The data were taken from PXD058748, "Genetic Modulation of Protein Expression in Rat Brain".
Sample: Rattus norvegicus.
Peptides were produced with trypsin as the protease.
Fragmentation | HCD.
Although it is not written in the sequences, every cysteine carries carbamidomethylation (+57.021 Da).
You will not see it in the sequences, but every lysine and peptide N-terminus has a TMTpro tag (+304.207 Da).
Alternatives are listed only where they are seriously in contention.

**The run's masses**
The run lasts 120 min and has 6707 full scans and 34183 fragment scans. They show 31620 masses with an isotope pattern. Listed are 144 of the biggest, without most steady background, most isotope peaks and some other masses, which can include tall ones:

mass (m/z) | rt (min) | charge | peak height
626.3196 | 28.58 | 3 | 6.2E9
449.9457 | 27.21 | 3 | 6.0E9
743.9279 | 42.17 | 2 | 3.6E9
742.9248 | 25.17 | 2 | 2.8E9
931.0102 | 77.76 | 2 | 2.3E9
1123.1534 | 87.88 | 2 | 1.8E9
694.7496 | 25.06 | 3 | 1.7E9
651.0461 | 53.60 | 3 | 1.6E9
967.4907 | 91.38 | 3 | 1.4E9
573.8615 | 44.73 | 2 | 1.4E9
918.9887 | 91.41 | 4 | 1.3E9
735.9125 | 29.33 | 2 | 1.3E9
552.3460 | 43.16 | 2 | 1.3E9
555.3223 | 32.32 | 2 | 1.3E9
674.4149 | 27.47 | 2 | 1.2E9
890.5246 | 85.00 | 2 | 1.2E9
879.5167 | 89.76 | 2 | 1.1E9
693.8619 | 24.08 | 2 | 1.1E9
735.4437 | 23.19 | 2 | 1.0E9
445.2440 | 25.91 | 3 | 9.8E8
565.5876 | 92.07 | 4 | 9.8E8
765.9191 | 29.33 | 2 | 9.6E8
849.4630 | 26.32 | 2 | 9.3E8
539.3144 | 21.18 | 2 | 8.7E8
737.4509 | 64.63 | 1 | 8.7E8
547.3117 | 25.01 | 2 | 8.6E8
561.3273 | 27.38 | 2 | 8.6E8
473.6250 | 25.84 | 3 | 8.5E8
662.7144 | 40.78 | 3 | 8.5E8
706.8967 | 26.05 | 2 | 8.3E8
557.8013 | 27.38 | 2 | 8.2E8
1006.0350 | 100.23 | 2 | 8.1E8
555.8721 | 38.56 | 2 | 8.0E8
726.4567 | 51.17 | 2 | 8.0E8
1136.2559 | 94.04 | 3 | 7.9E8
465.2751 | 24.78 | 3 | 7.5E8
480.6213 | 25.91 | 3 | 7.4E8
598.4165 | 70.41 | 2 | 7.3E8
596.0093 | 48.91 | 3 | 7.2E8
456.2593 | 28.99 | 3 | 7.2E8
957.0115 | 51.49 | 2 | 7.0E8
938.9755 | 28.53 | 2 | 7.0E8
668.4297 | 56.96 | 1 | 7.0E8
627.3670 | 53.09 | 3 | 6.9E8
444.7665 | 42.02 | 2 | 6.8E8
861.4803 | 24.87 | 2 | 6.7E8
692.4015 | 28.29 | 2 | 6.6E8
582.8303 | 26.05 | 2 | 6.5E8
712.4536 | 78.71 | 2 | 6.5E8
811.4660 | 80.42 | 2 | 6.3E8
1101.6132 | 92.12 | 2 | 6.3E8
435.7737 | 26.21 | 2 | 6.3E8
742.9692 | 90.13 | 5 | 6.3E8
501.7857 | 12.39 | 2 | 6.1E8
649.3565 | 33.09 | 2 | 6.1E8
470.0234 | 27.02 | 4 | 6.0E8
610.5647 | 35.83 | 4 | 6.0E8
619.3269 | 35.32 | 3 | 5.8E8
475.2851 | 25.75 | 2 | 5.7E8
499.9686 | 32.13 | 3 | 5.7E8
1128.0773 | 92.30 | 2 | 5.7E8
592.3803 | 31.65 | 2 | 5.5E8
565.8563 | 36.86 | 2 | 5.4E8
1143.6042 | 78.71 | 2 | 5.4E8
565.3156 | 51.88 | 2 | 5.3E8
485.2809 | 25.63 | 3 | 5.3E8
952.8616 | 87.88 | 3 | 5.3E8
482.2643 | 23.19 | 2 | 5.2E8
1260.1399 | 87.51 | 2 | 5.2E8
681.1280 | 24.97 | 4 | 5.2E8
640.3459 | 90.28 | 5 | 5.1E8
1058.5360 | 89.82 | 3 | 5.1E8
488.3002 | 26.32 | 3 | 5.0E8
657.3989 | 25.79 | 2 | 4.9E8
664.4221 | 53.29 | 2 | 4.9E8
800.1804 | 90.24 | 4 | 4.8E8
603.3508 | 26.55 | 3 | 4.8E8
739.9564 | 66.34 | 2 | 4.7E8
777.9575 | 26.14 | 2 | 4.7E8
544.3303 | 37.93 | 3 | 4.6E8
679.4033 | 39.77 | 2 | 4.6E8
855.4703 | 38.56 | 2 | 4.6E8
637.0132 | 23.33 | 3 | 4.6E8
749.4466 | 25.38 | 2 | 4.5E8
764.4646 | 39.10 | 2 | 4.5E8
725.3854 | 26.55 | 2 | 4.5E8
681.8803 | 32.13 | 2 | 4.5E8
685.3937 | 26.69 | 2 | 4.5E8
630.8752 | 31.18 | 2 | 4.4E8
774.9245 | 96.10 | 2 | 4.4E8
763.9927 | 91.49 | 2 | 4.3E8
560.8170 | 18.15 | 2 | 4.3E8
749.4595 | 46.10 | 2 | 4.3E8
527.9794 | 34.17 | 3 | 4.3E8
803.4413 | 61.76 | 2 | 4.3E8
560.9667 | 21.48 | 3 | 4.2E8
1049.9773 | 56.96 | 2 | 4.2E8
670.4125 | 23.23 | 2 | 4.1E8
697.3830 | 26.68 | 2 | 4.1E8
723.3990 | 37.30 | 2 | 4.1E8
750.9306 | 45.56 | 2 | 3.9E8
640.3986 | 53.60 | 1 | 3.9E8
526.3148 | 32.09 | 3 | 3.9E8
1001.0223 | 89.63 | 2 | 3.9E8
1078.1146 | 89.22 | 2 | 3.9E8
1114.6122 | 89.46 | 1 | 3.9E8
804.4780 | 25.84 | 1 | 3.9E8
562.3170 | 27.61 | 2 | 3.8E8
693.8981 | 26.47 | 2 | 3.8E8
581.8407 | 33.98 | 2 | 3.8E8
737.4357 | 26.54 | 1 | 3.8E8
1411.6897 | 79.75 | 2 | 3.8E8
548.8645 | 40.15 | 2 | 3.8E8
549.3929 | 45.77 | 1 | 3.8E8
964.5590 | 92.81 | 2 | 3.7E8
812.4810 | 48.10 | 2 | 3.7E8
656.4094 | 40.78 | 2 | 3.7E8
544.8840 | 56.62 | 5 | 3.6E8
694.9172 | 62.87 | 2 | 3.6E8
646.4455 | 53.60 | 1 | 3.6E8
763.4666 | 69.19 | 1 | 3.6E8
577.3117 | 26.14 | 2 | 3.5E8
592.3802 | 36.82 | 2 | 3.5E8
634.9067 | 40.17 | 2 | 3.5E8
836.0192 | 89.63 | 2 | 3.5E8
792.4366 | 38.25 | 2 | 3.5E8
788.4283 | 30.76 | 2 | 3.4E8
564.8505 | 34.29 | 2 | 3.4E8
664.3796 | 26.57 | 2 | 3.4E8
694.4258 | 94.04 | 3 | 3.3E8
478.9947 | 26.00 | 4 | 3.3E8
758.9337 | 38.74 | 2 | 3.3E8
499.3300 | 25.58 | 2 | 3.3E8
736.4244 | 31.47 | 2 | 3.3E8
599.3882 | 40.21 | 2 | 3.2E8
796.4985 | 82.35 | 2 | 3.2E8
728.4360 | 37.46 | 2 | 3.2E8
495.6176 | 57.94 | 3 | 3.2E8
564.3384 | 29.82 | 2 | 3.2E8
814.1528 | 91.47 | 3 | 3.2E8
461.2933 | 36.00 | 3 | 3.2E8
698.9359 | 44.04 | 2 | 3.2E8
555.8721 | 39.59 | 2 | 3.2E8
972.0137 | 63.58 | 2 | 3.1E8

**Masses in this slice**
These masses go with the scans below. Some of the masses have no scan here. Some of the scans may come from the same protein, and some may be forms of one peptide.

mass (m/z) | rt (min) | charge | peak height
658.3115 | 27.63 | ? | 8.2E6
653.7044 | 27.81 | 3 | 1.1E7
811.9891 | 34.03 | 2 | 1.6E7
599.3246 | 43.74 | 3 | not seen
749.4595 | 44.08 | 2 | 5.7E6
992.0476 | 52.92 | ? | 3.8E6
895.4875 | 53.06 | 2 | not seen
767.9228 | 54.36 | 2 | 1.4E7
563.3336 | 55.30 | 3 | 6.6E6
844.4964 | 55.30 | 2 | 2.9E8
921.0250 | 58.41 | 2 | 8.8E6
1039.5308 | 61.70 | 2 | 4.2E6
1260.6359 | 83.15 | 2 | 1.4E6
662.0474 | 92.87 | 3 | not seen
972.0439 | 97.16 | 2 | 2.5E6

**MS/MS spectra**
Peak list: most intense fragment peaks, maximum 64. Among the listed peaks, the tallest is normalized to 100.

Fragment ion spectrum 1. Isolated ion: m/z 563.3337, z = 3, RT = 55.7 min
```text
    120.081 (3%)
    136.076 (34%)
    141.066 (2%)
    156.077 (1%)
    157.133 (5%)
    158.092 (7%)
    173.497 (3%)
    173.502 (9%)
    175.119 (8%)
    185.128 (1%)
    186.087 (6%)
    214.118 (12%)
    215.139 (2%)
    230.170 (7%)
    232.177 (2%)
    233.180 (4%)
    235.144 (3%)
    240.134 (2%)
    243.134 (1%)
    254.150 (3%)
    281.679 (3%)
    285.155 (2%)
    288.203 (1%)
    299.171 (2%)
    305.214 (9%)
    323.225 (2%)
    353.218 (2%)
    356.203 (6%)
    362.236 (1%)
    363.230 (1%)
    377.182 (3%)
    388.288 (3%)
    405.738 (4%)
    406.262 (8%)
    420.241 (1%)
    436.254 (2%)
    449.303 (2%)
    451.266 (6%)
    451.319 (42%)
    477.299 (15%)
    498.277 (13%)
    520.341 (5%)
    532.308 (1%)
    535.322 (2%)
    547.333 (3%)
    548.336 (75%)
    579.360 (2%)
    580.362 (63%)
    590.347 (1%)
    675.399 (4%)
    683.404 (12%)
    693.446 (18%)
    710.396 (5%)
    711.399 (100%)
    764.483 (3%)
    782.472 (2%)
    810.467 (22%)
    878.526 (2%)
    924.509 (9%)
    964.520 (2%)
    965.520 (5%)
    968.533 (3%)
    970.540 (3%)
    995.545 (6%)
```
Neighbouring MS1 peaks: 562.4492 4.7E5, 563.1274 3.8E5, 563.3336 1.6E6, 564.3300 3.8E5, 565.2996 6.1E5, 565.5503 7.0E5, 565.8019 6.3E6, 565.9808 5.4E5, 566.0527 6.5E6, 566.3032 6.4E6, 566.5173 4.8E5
Candidates, best first:
#1 TAAYVNAIEK (99%)
Ions assigned:
```text
    120.081 (3%) = ?
    136.076 (34%) = immonium Y
    141.066 (2%) = ?
    156.077 (1%) = ?
    157.133 (5%) = AI-CO internal
    158.092 (7%) = NA-CO internal
    173.497 (3%) = ?
    173.502 (9%) = ?
    175.119 (8%) = ?
    185.128 (1%) = AI internal
    186.087 (6%) = NA internal
    214.118 (12%) = VN internal
    215.139 (2%) = IE-CO internal
    230.170 (7%) = ?
    232.177 (2%) = ?
    233.180 (4%) = ?
    235.144 (3%) = ?
    240.134 (2%) = ?
    243.134 (1%) = IE internal
    254.150 (3%) = ?
    281.679 (3%) = y2-H2O++
    285.155 (2%) = VNA internal
    288.203 (1%) = ?
    299.171 (2%) = NAI internal
    305.214 (9%) = intact tag
    323.225 (2%) = ?
    353.218 (2%) = ?
    356.203 (6%) = ?
    362.236 (1%) = ?
    363.230 (1%) = ?
    377.182 (3%) = YVN internal
    388.288 (3%) = ?
    405.738 (4%) = ?
    406.262 (8%) = b1
    420.241 (1%) = ?
    436.254 (2%) = ?
    449.303 (2%) = a2
    451.266 (6%) = ?
    451.319 (42%) = y1
    477.299 (15%) = b2
    498.277 (13%) = ?
    520.341 (5%) = a3
    532.308 (1%) = ?
    535.322 (2%) = ?
    547.333 (3%) = ?
    548.336 (75%) = b3
    579.360 (2%) = ?
    580.362 (63%) = y2
    590.347 (1%) = ?
    675.399 (4%) = ?
    683.404 (12%) = a4
    693.446 (18%) = y3
    710.396 (5%) = ?
    711.399 (100%) = b4
    764.483 (3%) = y4
    782.472 (2%) = a5
    810.467 (22%) = b5
    878.526 (2%) = y5
    924.509 (9%) = b6
    964.520 (2%) = ?
    965.520 (5%) = ?
    968.533 (3%) = ?
    970.540 (3%) = ?
    995.545 (6%) = b7
```

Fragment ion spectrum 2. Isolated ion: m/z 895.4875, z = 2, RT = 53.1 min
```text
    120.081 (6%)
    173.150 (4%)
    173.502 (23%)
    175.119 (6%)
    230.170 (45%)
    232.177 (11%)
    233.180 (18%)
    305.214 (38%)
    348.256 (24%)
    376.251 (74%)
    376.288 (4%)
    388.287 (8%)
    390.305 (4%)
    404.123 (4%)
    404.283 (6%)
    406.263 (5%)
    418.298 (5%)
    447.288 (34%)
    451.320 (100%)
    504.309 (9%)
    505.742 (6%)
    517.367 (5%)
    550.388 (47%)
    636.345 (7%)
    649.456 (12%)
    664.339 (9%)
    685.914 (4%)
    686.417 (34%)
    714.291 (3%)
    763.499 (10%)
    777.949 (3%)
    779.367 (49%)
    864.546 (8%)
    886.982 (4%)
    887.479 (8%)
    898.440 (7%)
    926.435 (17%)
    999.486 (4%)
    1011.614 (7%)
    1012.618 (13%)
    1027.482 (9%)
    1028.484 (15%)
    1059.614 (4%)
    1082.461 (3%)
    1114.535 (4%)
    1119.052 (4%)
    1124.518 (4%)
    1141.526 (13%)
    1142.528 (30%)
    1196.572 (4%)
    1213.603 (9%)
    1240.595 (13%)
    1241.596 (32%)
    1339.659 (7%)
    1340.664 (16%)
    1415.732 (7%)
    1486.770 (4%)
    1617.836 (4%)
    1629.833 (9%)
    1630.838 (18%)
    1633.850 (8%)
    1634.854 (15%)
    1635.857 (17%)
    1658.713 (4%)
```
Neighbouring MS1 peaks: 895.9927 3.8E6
Candidates, best first:
#1 AAGCDFTNVVK (99%)
Ions assigned:
```text
    120.081 (6%) = immonium F
    173.150 (4%) = ?
    173.502 (23%) = ?
    175.119 (6%) = ?
    230.170 (45%) = ?
    232.177 (11%) = ?
    233.180 (18%) = ?
    305.214 (38%) = intact tag
    348.256 (24%) = a1
    376.251 (74%) = b1
    376.288 (4%) = ?
    388.287 (8%) = ?
    390.305 (4%) = ?
    404.123 (4%) = AGCD internal
    404.283 (6%) = ?
    406.263 (5%) = ?
    418.298 (5%) = ?
    447.288 (34%) = b2
    451.320 (100%) = y1
    504.309 (9%) = b3
    505.742 (6%) = ?
    517.367 (5%) = ?
    550.388 (47%) = y2
    636.345 (7%) = a4
    649.456 (12%) = y3
    664.339 (9%) = b4
    685.914 (4%) = ?
    686.417 (34%) = ?
    714.291 (3%) = ?
    763.499 (10%) = y4
    777.949 (3%) = ?
    779.367 (49%) = b5
    864.546 (8%) = y5
    886.982 (4%) = precursor-NH3++
    887.479 (8%) = precursor-NH3++ isotope
    898.440 (7%) = a6
    926.435 (17%) = b6
    999.486 (4%) = a7
    1011.614 (7%) = y6
    1012.618 (13%) = ?
    1027.482 (9%) = b7
    1028.484 (15%) = ?
    1059.614 (4%) = ?
    1082.461 (3%) = ?
    1114.535 (4%) = ?
    1119.052 (4%) = ?
    1124.518 (4%) = ?
    1141.526 (13%) = b8
    1142.528 (30%) = ?
    1196.572 (4%) = ?
    1213.603 (9%) = ?
    1240.595 (13%) = b9
    1241.596 (32%) = ?
    1339.659 (7%) = b10
    1340.664 (16%) = ?
    1415.732 (7%) = ?
    1486.770 (4%) = ?
    1617.836 (4%) = ?
    1629.833 (9%) = ?
    1630.838 (18%) = ?
    1633.850 (8%) = ?
    1634.854 (15%) = ?
    1635.857 (17%) = ?
    1658.713 (4%) = ?
```

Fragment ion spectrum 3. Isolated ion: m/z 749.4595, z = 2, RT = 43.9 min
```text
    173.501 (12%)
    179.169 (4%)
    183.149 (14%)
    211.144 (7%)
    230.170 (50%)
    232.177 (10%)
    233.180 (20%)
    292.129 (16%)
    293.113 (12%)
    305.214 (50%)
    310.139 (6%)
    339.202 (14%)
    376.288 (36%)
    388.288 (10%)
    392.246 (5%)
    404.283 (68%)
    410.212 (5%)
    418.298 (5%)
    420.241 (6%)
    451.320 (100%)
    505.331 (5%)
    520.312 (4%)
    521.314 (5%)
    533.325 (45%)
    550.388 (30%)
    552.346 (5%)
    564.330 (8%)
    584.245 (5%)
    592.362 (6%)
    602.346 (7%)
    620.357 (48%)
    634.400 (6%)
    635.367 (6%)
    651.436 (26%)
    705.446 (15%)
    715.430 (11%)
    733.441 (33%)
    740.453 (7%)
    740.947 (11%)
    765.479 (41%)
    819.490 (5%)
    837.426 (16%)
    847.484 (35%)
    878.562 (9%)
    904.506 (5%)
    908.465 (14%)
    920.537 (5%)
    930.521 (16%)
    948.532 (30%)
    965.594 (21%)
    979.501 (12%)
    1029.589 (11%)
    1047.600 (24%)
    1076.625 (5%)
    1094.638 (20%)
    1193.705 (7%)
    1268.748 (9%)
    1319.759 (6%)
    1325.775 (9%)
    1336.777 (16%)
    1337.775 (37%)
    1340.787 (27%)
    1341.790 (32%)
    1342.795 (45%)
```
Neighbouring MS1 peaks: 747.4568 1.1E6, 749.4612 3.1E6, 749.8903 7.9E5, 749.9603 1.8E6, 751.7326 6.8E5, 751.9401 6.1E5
Candidates, best first:
#1 VESINTVK (99%)
Ions assigned:
```text
    173.501 (12%) = ?
    179.169 (4%) = ?
    183.149 (14%) = ?
    211.144 (7%) = ?
    230.170 (50%) = ?
    232.177 (10%) = ?
    233.180 (20%) = ?
    292.129 (16%) = ?
    293.113 (12%) = ?
    305.214 (50%) = intact tag
    310.139 (6%) = ?
    339.202 (14%) = ?
    376.288 (36%) = a1
    388.288 (10%) = ?
    392.246 (5%) = ?
    404.283 (68%) = b1
    410.212 (5%) = ?
    418.298 (5%) = ?
    420.241 (6%) = ?
    451.320 (100%) = y1
    505.331 (5%) = a2
    520.312 (4%) = ?
    521.314 (5%) = ?
    533.325 (45%) = b2
    550.388 (30%) = y2
    552.346 (5%) = ?
    564.330 (8%) = ?
    584.245 (5%) = ?
    592.362 (6%) = a3
    602.346 (7%) = b3-H2O
    620.357 (48%) = b3
    634.400 (6%) = ?
    635.367 (6%) = ?
    651.436 (26%) = y3
    705.446 (15%) = a4
    715.430 (11%) = b4-H2O
    733.441 (33%) = b4
    740.453 (7%) = precursor-H2O++
    740.947 (11%) = precursor-NH3++
    765.479 (41%) = y4
    819.490 (5%) = a5
    837.426 (16%) = ?
    847.484 (35%) = b5
    878.562 (9%) = y5
    904.506 (5%) = ?
    908.465 (14%) = ?
    920.537 (5%) = a6
    930.521 (16%) = b6-H2O
    948.532 (30%) = b6
    965.594 (21%) = y6
    979.501 (12%) = ?
    1029.589 (11%) = b7-H2O
    1047.600 (24%) = b7
    1076.625 (5%) = y7-H2O
    1094.638 (20%) = y7
    1193.705 (7%) = ?
    1268.748 (9%) = ?
    1319.759 (6%) = ?
    1325.775 (9%) = ?
    1336.777 (16%) = ?
    1337.775 (37%) = ?
    1340.787 (27%) = ?
    1341.790 (32%) = ?
    1342.795 (45%) = ?
```

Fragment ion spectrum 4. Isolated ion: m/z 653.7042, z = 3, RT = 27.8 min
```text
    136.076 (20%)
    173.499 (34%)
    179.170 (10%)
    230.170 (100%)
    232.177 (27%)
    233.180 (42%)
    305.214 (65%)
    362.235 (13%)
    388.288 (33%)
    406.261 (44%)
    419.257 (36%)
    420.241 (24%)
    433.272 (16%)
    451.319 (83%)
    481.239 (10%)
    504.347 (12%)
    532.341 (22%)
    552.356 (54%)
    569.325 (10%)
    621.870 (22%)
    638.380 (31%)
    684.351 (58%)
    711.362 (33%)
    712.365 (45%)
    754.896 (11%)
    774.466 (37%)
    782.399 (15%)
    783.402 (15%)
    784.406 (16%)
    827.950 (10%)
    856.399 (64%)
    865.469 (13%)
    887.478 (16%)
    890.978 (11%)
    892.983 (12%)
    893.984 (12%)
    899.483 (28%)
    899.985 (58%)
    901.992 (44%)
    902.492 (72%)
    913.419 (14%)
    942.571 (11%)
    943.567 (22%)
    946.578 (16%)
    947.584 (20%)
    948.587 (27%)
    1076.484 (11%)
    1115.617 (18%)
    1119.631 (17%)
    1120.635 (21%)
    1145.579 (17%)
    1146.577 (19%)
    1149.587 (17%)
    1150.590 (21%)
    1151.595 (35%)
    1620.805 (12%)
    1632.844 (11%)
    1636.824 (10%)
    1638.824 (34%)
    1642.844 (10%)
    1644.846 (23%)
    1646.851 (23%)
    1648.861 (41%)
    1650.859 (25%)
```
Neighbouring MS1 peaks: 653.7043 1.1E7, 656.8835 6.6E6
Candidates, best first:
#1 TYDGDGYKK (99%)
Ions assigned:
```text
    136.076 (20%) = immonium Y
    173.499 (34%) = ?
    179.170 (10%) = ?
    230.170 (100%) = ?
    232.177 (27%) = ?
    233.180 (42%) = ?
    305.214 (65%) = intact tag
    362.235 (13%) = ?
    388.288 (33%) = ?
    406.261 (44%) = b1
    419.257 (36%) = ?
    420.241 (24%) = ?
    433.272 (16%) = ?
    451.319 (83%) = y1
    481.239 (10%) = ?
    504.347 (12%) = ?
    532.341 (22%) = ?
    552.356 (54%) = y4++
    569.325 (10%) = b2
    621.870 (22%) = ?
    638.380 (31%) = y6++
    684.351 (58%) = b3
    711.362 (33%) = ?
    712.365 (45%) = ?
    754.896 (11%) = b8++
    774.466 (37%) = ?
    782.399 (15%) = ?
    783.402 (15%) = ?
    784.406 (16%) = ?
    827.950 (10%) = ?
    856.399 (64%) = b5
    865.469 (13%) = ?
    887.478 (16%) = ?
    890.978 (11%) = ?
    892.983 (12%) = ?
    893.984 (12%) = ?
    899.483 (28%) = ?
    899.985 (58%) = ?
    901.992 (44%) = ?
    902.492 (72%) = ?
    913.419 (14%) = b6
    942.571 (11%) = ?
    943.567 (22%) = ?
    946.578 (16%) = ?
    947.584 (20%) = ?
    948.587 (27%) = ?
    1076.484 (11%) = b7
    1115.617 (18%) = ?
    1119.631 (17%) = ?
    1120.635 (21%) = ?
    1145.579 (17%) = ?
    1146.577 (19%) = ?
    1149.587 (17%) = ?
    1150.590 (21%) = ?
    1151.595 (35%) = ?
    1620.805 (12%) = ?
    1632.844 (11%) = ?
    1636.824 (10%) = ?
    1638.824 (34%) = ?
    1642.844 (10%) = ?
    1644.846 (23%) = ?
    1646.851 (23%) = ?
    1648.861 (41%) = ?
    1650.859 (25%) = ?
```

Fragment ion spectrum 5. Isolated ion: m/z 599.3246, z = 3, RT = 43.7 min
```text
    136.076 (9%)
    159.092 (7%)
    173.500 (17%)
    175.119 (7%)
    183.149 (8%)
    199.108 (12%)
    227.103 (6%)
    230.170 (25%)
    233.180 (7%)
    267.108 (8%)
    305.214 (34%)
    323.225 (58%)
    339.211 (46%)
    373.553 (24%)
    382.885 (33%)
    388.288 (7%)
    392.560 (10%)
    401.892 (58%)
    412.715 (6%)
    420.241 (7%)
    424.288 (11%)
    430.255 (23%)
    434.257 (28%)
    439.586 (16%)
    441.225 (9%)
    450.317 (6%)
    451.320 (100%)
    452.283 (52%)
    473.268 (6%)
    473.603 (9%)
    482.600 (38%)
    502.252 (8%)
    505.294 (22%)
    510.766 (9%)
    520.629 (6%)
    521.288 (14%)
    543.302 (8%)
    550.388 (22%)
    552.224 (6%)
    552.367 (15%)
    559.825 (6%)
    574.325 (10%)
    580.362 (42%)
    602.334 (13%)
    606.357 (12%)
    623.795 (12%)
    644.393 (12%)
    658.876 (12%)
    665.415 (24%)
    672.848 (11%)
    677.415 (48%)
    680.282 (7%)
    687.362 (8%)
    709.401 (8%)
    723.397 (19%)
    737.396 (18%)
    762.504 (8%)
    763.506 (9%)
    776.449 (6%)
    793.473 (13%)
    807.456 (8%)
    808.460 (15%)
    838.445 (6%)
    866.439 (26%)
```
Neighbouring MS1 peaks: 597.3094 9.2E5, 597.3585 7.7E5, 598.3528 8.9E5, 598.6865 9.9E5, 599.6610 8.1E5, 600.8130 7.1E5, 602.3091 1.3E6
Candidates, best first:
#1 FPGMEHQDVK (99%)
Ions assigned:
```text
    136.076 (9%) = ?
    159.092 (7%) = ?
    173.500 (17%) = ?
    175.119 (7%) = ?
    183.149 (8%) = ?
    199.108 (12%) = ?
    227.103 (6%) = ?
    230.170 (25%) = ?
    233.180 (7%) = ?
    267.108 (8%) = ?
    305.214 (34%) = intact tag
    323.225 (58%) = ?
    339.211 (46%) = ?
    373.553 (24%) = ?
    382.885 (33%) = ?
    388.288 (7%) = ?
    392.560 (10%) = ?
    401.892 (58%) = ?
    412.715 (6%) = ?
    420.241 (7%) = ?
    424.288 (11%) = a1
    430.255 (23%) = ?
    434.257 (28%) = ?
    439.586 (16%) = ?
    441.225 (9%) = ?
    450.317 (6%) = ?
    451.320 (100%) = y1
    452.283 (52%) = b1
    473.268 (6%) = ?
    473.603 (9%) = ?
    482.600 (38%) = ?
    502.252 (8%) = b6++
    505.294 (22%) = ?
    510.766 (9%) = ?
    520.629 (6%) = ?
    521.288 (14%) = y6-H2O++
    543.302 (8%) = ?
    550.388 (22%) = y2
    552.224 (6%) = PGMEH internal
    552.367 (15%) = ?
    559.825 (6%) = ?
    574.325 (10%) = ?
    580.362 (42%) = ?
    602.334 (13%) = ?
    606.357 (12%) = b3
    623.795 (12%) = b8++
    644.393 (12%) = ?
    658.876 (12%) = ?
    665.415 (24%) = y3
    672.848 (11%) = y9++
    677.415 (48%) = ?
    680.282 (7%) = PGMEHQ internal
    687.362 (8%) = ?
    709.401 (8%) = a4
    723.397 (19%) = ?
    737.396 (18%) = b4
    762.504 (8%) = ?
    763.506 (9%) = ?
    776.449 (6%) = y4-NH3
    793.473 (13%) = y4
    807.456 (8%) = ?
    808.460 (15%) = ?
    838.445 (6%) = a5
    866.439 (26%) = b5
```

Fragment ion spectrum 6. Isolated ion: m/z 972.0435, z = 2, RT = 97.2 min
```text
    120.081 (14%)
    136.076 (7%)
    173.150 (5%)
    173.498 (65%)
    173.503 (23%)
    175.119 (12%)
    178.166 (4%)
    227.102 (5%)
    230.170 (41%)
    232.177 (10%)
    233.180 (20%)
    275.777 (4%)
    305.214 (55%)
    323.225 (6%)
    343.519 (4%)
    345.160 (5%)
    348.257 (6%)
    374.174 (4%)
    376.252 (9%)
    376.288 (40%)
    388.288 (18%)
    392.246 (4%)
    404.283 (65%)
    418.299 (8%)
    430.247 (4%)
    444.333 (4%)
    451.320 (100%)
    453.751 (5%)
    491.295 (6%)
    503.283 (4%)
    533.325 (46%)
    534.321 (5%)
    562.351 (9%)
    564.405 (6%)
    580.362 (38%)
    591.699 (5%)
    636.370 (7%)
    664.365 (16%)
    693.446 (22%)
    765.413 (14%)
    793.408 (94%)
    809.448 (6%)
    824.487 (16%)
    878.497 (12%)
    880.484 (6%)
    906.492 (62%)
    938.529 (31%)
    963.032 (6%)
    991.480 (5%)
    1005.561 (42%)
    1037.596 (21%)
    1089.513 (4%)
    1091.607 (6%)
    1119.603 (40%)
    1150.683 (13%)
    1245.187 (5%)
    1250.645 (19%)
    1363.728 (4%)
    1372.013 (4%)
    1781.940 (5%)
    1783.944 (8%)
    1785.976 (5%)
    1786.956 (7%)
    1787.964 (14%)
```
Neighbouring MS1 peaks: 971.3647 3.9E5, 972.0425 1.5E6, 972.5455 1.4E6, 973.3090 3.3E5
Candidates, best first:
#1 VEMEIVNMLEK (99%)
Ions assigned:
```text
    120.081 (14%) = ?
    136.076 (7%) = ?
    173.150 (5%) = ?
    173.498 (65%) = ?
    173.503 (23%) = ?
    175.119 (12%) = ?
    178.166 (4%) = ?
    227.102 (5%) = ?
    230.170 (41%) = ?
    232.177 (10%) = ?
    233.180 (20%) = ?
    275.777 (4%) = ?
    305.214 (55%) = intact tag
    323.225 (6%) = ?
    343.519 (4%) = ?
    345.160 (5%) = VNM internal
    348.257 (6%) = ?
    374.174 (4%) = MEI internal
    376.252 (9%) = ?
    376.288 (40%) = a1
    388.288 (18%) = ?
    392.246 (4%) = ?
    404.283 (65%) = b1
    418.299 (8%) = ?
    430.247 (4%) = ?
    444.333 (4%) = ?
    451.320 (100%) = y1
    453.751 (5%) = ?
    491.295 (6%) = ?
    503.283 (4%) = ?
    533.325 (46%) = b2
    534.321 (5%) = ?
    562.351 (9%) = y2-H2O
    564.405 (6%) = ?
    580.362 (38%) = y2
    591.699 (5%) = ?
    636.370 (7%) = a3
    664.365 (16%) = b3
    693.446 (22%) = y3
    765.413 (14%) = a4
    793.408 (94%) = b4
    809.448 (6%) = ?
    824.487 (16%) = y4
    878.497 (12%) = a5
    880.484 (6%) = ?
    906.492 (62%) = b5
    938.529 (31%) = y5
    963.032 (6%) = precursor-H2O++
    991.480 (5%) = ?
    1005.561 (42%) = b6
    1037.596 (21%) = y6
    1089.513 (4%) = ?
    1091.607 (6%) = a7
    1119.603 (40%) = b7
    1150.683 (13%) = y7
    1245.187 (5%) = ?
    1250.645 (19%) = b8
    1363.728 (4%) = b9
    1372.013 (4%) = ?
    1781.940 (5%) = ?
    1783.944 (8%) = ?
    1785.976 (5%) = ?
    1786.956 (7%) = ?
    1787.964 (14%) = ?
```

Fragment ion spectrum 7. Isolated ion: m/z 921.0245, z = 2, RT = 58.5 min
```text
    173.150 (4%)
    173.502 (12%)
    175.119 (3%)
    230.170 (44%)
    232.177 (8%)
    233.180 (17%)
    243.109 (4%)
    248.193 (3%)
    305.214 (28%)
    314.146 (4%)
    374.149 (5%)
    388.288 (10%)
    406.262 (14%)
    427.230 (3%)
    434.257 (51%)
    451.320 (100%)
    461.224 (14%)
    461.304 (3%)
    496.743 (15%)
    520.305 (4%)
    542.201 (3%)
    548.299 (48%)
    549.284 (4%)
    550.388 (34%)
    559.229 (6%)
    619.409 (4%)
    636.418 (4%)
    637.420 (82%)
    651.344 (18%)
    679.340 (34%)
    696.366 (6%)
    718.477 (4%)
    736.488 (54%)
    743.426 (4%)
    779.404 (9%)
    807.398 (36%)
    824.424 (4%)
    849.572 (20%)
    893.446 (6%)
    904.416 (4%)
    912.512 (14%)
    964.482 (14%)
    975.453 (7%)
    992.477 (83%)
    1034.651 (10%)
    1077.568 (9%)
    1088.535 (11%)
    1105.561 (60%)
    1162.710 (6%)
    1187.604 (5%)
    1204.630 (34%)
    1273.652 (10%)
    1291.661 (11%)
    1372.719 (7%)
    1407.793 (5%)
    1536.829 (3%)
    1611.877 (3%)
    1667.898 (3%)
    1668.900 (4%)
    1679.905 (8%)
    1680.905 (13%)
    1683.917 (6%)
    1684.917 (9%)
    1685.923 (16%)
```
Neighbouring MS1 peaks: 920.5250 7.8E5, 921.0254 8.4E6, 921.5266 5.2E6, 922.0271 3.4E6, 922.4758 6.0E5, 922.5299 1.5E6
Candidates, best first:
#1 ENMQNAIVSVK (99%)
Ions assigned:
```text
    173.150 (4%) = ?
    173.502 (12%) = ?
    175.119 (3%) = ?
    230.170 (44%) = ?
    232.177 (8%) = ?
    233.180 (17%) = ?
    243.109 (4%) = QN internal
    248.193 (3%) = ?
    305.214 (28%) = intact tag
    314.146 (4%) = QNA internal
    374.149 (5%) = NMQ internal
    388.288 (10%) = ?
    406.262 (14%) = a1
    427.230 (3%) = QNAI internal
    434.257 (51%) = b1
    451.320 (100%) = y1
    461.224 (14%) = ?
    461.304 (3%) = ?
    496.743 (15%) = ?
    520.305 (4%) = a2
    542.201 (3%) = ?
    548.299 (48%) = b2
    549.284 (4%) = ?
    550.388 (34%) = y2
    559.229 (6%) = ?
    619.409 (4%) = y3-H2O
    636.418 (4%) = ?
    637.420 (82%) = y3
    651.344 (18%) = a3
    679.340 (34%) = b3
    696.366 (6%) = ?
    718.477 (4%) = y4-H2O
    736.488 (54%) = y4
    743.426 (4%) = ?
    779.404 (9%) = a4
    807.398 (36%) = b4
    824.424 (4%) = ?
    849.572 (20%) = y5
    893.446 (6%) = ?
    904.416 (4%) = b5-NH3
    912.512 (14%) = precursor-NH3++
    964.482 (14%) = a6
    975.453 (7%) = b6-NH3
    992.477 (83%) = b6
    1034.651 (10%) = y7
    1077.568 (9%) = a7
    1088.535 (11%) = b7-NH3
    1105.561 (60%) = b7
    1162.710 (6%) = y8
    1187.604 (5%) = b8-NH3
    1204.630 (34%) = b8
    1273.652 (10%) = b9-H2O
    1291.661 (11%) = b9
    1372.719 (7%) = b10-H2O
    1407.793 (5%) = y10
    1536.829 (3%) = ?
    1611.877 (3%) = ?
    1667.898 (3%) = ?
    1668.900 (4%) = ?
    1679.905 (8%) = ?
    1680.905 (13%) = ?
    1683.917 (6%) = ?
    1684.917 (9%) = ?
    1685.923 (16%) = ?
```

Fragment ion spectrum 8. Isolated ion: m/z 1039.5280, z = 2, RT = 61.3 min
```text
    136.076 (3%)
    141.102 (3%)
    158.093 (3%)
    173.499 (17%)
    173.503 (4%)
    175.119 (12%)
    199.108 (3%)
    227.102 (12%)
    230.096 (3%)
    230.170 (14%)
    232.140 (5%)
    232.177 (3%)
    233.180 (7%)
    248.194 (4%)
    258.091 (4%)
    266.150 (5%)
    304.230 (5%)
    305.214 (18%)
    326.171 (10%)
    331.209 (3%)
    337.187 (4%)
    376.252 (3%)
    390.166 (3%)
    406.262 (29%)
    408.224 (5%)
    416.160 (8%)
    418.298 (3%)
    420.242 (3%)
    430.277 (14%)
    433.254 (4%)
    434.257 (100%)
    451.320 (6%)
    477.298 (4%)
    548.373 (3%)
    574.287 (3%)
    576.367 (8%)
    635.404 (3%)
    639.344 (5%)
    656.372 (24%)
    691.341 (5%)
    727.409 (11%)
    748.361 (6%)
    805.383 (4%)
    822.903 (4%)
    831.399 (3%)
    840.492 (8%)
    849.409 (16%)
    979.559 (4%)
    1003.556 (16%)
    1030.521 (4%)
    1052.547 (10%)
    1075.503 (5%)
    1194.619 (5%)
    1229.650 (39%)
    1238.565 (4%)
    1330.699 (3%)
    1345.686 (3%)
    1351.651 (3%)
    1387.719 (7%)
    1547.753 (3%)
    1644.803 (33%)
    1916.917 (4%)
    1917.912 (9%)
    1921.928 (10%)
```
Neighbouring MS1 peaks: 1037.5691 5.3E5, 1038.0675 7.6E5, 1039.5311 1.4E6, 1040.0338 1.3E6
Candidates, best first:
#1 EPCGTPEYLAPEVVGR (99%)
Ions assigned:
```text
    136.076 (3%) = immonium Y
    141.102 (3%) = ?
    158.093 (3%) = y1-NH3
    173.499 (17%) = ?
    173.503 (4%) = ?
    175.119 (12%) = y1
    199.108 (3%) = TP internal
    227.102 (12%) = PE internal
    230.096 (3%) = PC-CO internal
    230.170 (14%) = ?
    232.140 (5%) = y2
    232.177 (3%) = ?
    233.180 (7%) = ?
    248.194 (4%) = ?
    258.091 (4%) = PC internal
    266.150 (5%) = ?
    304.230 (5%) = ?
    305.214 (18%) = intact tag
    326.171 (10%) = PEV internal
    331.209 (3%) = y3
    337.187 (4%) = ?
    376.252 (3%) = ?
    390.166 (3%) = PEY internal
    406.262 (29%) = a1
    408.224 (5%) = ?
    416.160 (8%) = PCGT internal
    418.298 (3%) = ?
    420.242 (3%) = ?
    430.277 (14%) = y4
    433.254 (4%) = ?
    434.257 (100%) = b1
    451.320 (6%) = ?
    477.298 (4%) = ?
    548.373 (3%) = ?
    574.287 (3%) = PEYLA internal
    576.367 (8%) = ?
    635.404 (3%) = ?
    639.344 (5%) = y6-NH3
    656.372 (24%) = y6
    691.341 (5%) = b3
    727.409 (11%) = y7
    748.361 (6%) = b4
    805.383 (4%) = ?
    822.903 (4%) = y15++
    831.399 (3%) = b5-H2O
    840.492 (8%) = y8
    849.409 (16%) = b5
    979.559 (4%) = ?
    1003.556 (16%) = y9
    1030.521 (4%) = precursor-H2O++
    1052.547 (10%) = ?
    1075.503 (5%) = b7
    1194.619 (5%) = ?
    1229.650 (39%) = y11
    1238.565 (4%) = b8
    1330.699 (3%) = y12
    1345.686 (3%) = ?
    1351.651 (3%) = b9
    1387.719 (7%) = y13
    1547.753 (3%) = y14
    1644.803 (33%) = y15
    1916.917 (4%) = ?
    1917.912 (9%) = ?
    1921.928 (10%) = ?
```

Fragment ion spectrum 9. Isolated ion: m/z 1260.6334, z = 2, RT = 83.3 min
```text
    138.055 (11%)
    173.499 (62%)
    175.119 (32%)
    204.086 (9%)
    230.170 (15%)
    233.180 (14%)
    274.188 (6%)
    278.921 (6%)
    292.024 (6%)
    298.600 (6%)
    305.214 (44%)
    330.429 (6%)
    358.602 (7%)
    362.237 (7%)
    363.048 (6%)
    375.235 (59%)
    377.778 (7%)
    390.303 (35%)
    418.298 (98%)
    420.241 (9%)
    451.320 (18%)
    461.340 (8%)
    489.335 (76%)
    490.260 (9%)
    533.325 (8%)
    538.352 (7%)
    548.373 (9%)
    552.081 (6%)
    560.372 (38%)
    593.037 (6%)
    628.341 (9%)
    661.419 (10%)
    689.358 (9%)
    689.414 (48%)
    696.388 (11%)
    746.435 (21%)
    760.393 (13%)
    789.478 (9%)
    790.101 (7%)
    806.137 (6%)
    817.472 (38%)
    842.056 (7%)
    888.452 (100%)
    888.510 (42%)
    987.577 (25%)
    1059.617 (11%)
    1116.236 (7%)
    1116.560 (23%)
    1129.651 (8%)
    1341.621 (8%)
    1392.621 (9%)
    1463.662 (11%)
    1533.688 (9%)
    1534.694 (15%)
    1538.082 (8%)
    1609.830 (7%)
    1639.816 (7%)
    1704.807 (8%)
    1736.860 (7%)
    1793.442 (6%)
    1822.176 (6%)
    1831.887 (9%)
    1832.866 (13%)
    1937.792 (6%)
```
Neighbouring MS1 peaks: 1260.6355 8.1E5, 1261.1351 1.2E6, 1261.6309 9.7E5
Candidates, best first:
#1 LAAEGAAVAACDLDGAAAQDTVR (99%)
Ions assigned:
```text
    138.055 (11%) = ?
    173.499 (62%) = ?
    175.119 (32%) = y1
    204.086 (9%) = ?
    230.170 (15%) = ?
    233.180 (14%) = ?
    274.188 (6%) = y2
    278.921 (6%) = ?
    292.024 (6%) = ?
    298.600 (6%) = ?
    305.214 (44%) = intact tag
    330.429 (6%) = ?
    358.602 (7%) = ?
    362.237 (7%) = ?
    363.048 (6%) = ?
    375.235 (59%) = y3
    377.778 (7%) = ?
    390.303 (35%) = a1
    418.298 (98%) = b1
    420.241 (9%) = ?
    451.320 (18%) = ?
    461.340 (8%) = a2
    489.335 (76%) = b2
    490.260 (9%) = y4
    533.325 (8%) = ?
    538.352 (7%) = ?
    548.373 (9%) = ?
    552.081 (6%) = ?
    560.372 (38%) = b3
    593.037 (6%) = ?
    628.341 (9%) = ?
    661.419 (10%) = a4
    689.358 (9%) = y6
    689.414 (48%) = b4
    696.388 (11%) = ?
    746.435 (21%) = b5
    760.393 (13%) = y7
    789.478 (9%) = a6
    790.101 (7%) = ?
    806.137 (6%) = ?
    817.472 (38%) = b6
    842.056 (7%) = ?
    888.452 (100%) = y9
    888.510 (42%) = b7
    987.577 (25%) = b8
    1059.617 (11%) = ?
    1116.236 (7%) = ?
    1116.560 (23%) = y11
    1129.651 (8%) = b10
    1341.621 (8%) = ?
    1392.621 (9%) = ?
    1463.662 (11%) = ?
    1533.688 (9%) = y15
    1534.694 (15%) = y15 isotope
    1538.082 (8%) = ?
    1609.830 (7%) = ?
    1639.816 (7%) = ?
    1704.807 (8%) = ?
    1736.860 (7%) = ?
    1793.442 (6%) = ?
    1822.176 (6%) = ?
    1831.887 (9%) = ?
    1832.866 (13%) = ?
    1937.792 (6%) = ?
```

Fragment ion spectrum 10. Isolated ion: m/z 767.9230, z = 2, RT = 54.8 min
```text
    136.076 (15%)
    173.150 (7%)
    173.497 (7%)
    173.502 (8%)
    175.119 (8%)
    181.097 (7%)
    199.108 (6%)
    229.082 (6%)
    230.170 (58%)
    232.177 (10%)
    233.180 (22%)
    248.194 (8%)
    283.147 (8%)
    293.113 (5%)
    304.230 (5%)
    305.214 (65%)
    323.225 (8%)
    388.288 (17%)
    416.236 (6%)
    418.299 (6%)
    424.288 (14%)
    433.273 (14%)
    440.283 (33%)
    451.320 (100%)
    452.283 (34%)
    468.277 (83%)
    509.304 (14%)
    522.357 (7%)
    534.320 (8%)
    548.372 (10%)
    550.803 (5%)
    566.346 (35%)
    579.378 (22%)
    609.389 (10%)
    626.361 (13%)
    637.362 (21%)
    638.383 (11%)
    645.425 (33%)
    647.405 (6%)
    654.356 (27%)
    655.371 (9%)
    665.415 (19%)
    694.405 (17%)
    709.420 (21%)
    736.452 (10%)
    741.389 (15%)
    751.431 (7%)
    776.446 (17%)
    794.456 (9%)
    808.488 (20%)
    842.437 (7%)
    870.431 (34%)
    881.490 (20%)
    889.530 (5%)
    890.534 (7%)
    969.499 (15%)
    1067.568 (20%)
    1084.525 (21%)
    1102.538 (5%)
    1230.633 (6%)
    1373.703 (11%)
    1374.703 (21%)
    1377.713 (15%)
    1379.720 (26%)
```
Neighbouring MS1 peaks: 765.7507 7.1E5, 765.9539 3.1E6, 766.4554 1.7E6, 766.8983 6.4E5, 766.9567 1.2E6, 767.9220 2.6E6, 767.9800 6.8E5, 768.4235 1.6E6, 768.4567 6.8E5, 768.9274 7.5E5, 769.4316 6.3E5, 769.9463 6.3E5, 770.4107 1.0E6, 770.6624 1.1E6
Candidates, best first:
#1 YCIDIDK (35%)
Ions assigned:
```text
    136.076 (15%) = immonium Y
    173.150 (7%) = ?
    173.497 (7%) = ?
    173.502 (8%) = ?
    175.119 (8%) = ?
    181.097 (7%) = ?
    199.108 (6%) = ?
    229.082 (6%) = ?
    230.170 (58%) = ?
    232.177 (10%) = ?
    233.180 (22%) = ?
    248.194 (8%) = ?
    283.147 (8%) = ?
    293.113 (5%) = ?
    304.230 (5%) = ?
    305.214 (65%) = intact tag
    323.225 (8%) = ?
    388.288 (17%) = ?
    416.236 (6%) = ?
    418.299 (6%) = ?
    424.288 (14%) = ?
    433.273 (14%) = ?
    440.283 (33%) = a1
    451.320 (100%) = y1
    452.283 (34%) = ?
    468.277 (83%) = b1
    509.304 (14%) = ?
    522.357 (7%) = ?
    534.320 (8%) = ?
    548.372 (10%) = ?
    550.803 (5%) = ?
    566.346 (35%) = y2
    579.378 (22%) = ?
    609.389 (10%) = ?
    626.361 (13%) = ?
    637.362 (21%) = ?
    638.383 (11%) = ?
    645.425 (33%) = ?
    647.405 (6%) = ?
    654.356 (27%) = ?
    655.371 (9%) = ?
    665.415 (19%) = ?
    694.405 (17%) = ?
    709.420 (21%) = ?
    736.452 (10%) = ?
    741.389 (15%) = b3
    751.431 (7%) = ?
    776.446 (17%) = y4-H2O
    794.456 (9%) = y4
    808.488 (20%) = ?
    842.437 (7%) = ?
    870.431 (34%) = ?
    881.490 (20%) = ?
    889.530 (5%) = y5-H2O
    890.534 (7%) = ?
    969.499 (15%) = b5
    1067.568 (20%) = y6
    1084.525 (21%) = b6
    1102.538 (5%) = ?
    1230.633 (6%) = ?
    1373.703 (11%) = ?
    1374.703 (21%) = ?
    1377.713 (15%) = ?
    1379.720 (26%) = ?
```

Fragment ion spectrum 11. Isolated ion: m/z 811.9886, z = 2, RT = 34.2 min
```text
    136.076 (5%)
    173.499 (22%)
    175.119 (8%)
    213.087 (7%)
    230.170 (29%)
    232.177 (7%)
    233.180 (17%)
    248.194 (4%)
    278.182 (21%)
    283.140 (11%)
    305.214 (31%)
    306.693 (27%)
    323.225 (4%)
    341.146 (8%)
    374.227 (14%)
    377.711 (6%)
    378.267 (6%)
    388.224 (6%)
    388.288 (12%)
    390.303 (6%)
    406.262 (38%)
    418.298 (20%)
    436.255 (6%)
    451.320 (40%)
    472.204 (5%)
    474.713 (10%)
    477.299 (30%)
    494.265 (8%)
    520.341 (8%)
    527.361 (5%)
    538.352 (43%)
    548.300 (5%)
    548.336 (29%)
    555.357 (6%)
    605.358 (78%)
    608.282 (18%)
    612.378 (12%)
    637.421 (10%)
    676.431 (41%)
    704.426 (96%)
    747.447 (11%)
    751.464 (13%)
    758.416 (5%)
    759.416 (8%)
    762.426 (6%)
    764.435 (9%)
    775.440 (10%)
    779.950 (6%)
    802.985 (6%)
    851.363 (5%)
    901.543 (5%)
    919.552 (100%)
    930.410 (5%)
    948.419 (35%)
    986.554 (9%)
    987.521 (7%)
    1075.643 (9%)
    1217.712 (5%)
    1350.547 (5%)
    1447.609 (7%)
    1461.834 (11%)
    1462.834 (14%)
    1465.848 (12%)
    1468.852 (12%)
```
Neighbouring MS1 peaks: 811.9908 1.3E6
Candidates, best first:
#1 TAAGVPANVSK (99%)
Ions assigned:
```text
    136.076 (5%) = ?
    173.499 (22%) = ?
    175.119 (8%) = ?
    213.087 (7%) = ?
    230.170 (29%) = ?
    232.177 (7%) = ?
    233.180 (17%) = ?
    248.194 (4%) = ?
    278.182 (21%) = ?
    283.140 (11%) = PAN internal
    305.214 (31%) = intact tag
    306.693 (27%) = ?
    323.225 (4%) = ?
    341.146 (8%) = ?
    374.227 (14%) = ?
    377.711 (6%) = ?
    378.267 (6%) = a1
    388.224 (6%) = ?
    388.288 (12%) = ?
    390.303 (6%) = ?
    406.262 (38%) = b1
    418.298 (20%) = ?
    436.255 (6%) = ?
    451.320 (40%) = y1
    472.204 (5%) = ?
    474.713 (10%) = ?
    477.299 (30%) = b2
    494.265 (8%) = ?
    520.341 (8%) = a3
    527.361 (5%) = ?
    538.352 (43%) = y2
    548.300 (5%) = ?
    548.336 (29%) = b3
    555.357 (6%) = ?
    605.358 (78%) = b4
    608.282 (18%) = ?
    612.378 (12%) = ?
    637.421 (10%) = y3
    676.431 (41%) = a5
    704.426 (96%) = b5
    747.447 (11%) = ?
    751.464 (13%) = y4
    758.416 (5%) = ?
    759.416 (8%) = ?
    762.426 (6%) = ?
    764.435 (9%) = ?
    775.440 (10%) = ?
    779.950 (6%) = ?
    802.985 (6%) = precursor-H2O++
    851.363 (5%) = ?
    901.543 (5%) = y6-H2O
    919.552 (100%) = y6
    930.410 (5%) = ?
    948.419 (35%) = ?
    986.554 (9%) = b8
    987.521 (7%) = ?
    1075.643 (9%) = y8
    1217.712 (5%) = y10
    1350.547 (5%) = ?
    1447.609 (7%) = ?
    1461.834 (11%) = ?
    1462.834 (14%) = ?
    1465.848 (12%) = ?
    1468.852 (12%) = ?
```

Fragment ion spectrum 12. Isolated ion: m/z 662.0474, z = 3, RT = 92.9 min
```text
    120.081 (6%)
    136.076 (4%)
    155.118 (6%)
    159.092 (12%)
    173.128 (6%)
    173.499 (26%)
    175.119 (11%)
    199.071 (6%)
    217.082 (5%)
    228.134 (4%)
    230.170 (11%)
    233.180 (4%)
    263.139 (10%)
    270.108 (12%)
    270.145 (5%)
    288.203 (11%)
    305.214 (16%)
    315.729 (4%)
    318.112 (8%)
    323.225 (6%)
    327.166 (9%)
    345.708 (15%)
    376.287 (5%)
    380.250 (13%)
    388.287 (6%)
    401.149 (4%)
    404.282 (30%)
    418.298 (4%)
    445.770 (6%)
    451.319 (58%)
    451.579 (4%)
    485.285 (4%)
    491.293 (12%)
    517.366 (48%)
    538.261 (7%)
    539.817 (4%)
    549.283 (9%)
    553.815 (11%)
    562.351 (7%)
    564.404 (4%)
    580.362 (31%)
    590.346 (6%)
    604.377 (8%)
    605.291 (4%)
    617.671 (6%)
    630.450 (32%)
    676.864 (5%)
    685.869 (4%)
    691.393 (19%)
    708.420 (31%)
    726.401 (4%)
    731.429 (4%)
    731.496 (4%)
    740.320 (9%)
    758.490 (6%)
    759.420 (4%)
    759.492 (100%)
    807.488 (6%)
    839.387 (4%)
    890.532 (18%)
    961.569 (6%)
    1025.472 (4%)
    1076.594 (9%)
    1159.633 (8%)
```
Candidates, best first:
#1 VLIEMADTVQEK (99%)
Ions assigned:
```text
    120.081 (6%) = ?
    136.076 (4%) = ?
    155.118 (6%) = ?
    159.092 (12%) = ?
    173.128 (6%) = ?
    173.499 (26%) = ?
    175.119 (11%) = ?
    199.071 (6%) = DT-H2O internal
    217.082 (5%) = DT internal
    228.134 (4%) = VQ internal
    230.170 (11%) = ?
    233.180 (4%) = ?
    263.139 (10%) = ?
    270.108 (12%) = ?
    270.145 (5%) = ?
    288.203 (11%) = ?
    305.214 (16%) = intact tag
    315.729 (4%) = ?
    318.112 (8%) = MAD internal
    323.225 (6%) = ?
    327.166 (9%) = ?
    345.708 (15%) = y3-H2O++
    376.287 (5%) = a1
    380.250 (13%) = ?
    388.287 (6%) = ?
    401.149 (4%) = ?
    404.282 (30%) = b1
    418.298 (4%) = ?
    445.770 (6%) = y5-H2O++
    451.319 (58%) = y1
    451.579 (4%) = ?
    485.285 (4%) = ?
    491.293 (12%) = ?
    517.366 (48%) = b2
    538.261 (7%) = ?
    539.817 (4%) = ?
    549.283 (9%) = ?
    553.815 (11%) = ?
    562.351 (7%) = y2-H2O
    564.404 (4%) = ?
    580.362 (31%) = y2
    590.346 (6%) = ?
    604.377 (8%) = ?
    605.291 (4%) = ?
    617.671 (6%) = ?
    630.450 (32%) = b3
    676.864 (5%) = ?
    685.869 (4%) = ?
    691.393 (19%) = y3-NH3
    708.420 (31%) = y3
    726.401 (4%) = ?
    731.429 (4%) = ?
    731.496 (4%) = a4
    740.320 (9%) = ?
    758.490 (6%) = ?
    759.420 (4%) = ?
    759.492 (100%) = b4
    807.488 (6%) = y4
    839.387 (4%) = ?
    890.532 (18%) = b5
    961.569 (6%) = b6
    1025.472 (4%) = ?
    1076.594 (9%) = b7
    1159.633 (8%) = b8-H2O
```

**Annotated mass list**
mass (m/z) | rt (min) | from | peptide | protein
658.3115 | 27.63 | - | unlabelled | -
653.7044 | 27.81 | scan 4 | TYDGDGYKK | Nudt3
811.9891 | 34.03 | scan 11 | TAAGVPANVSK | Reps1
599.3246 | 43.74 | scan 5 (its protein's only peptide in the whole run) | FPGMEHQDVK | Rasal1 (rests on one peptide)
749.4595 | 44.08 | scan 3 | VESINTVK | Reps1
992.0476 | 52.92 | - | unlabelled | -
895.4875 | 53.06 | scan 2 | AAGCDFTNVVK | Rida
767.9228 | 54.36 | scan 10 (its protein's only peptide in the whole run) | YCIDIDK (only a guess) | Tgap1, if the peptide is right (rests on one peptide)
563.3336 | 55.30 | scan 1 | TAAYVNAIEK | Glud1
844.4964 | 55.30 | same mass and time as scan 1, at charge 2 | TAAYVNAIEK | Glud1
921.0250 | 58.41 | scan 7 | ENMQNAIVSVK | Plcl1
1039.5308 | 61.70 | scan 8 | EPCGTPEYLAPEVVGR | Camkv
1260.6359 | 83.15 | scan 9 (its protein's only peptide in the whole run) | LAAEGAAVAACDLDGAAAQDTVR | Hsd17b8 (rests on one peptide)
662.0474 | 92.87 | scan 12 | VLIEMADTVQEK | Plcl1
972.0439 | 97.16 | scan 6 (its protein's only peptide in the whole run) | VEMEIVNMLEK | Tmod1 (rests on one peptide)

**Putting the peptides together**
- Scans 3 and 11: 2 peptides of RALBP1 associated Eps domain containing 1 (Reps1, A0ABK0LDV5). These scans cover residues 87-94 and 681-691 of its 796 residues.
- Scans 7 and 12: 2 peptides of Inactive phospholipase C-like protein 1 (Plcl1, Q62688). These scans cover residues 903-913 and 981-992 of its 1096 residues.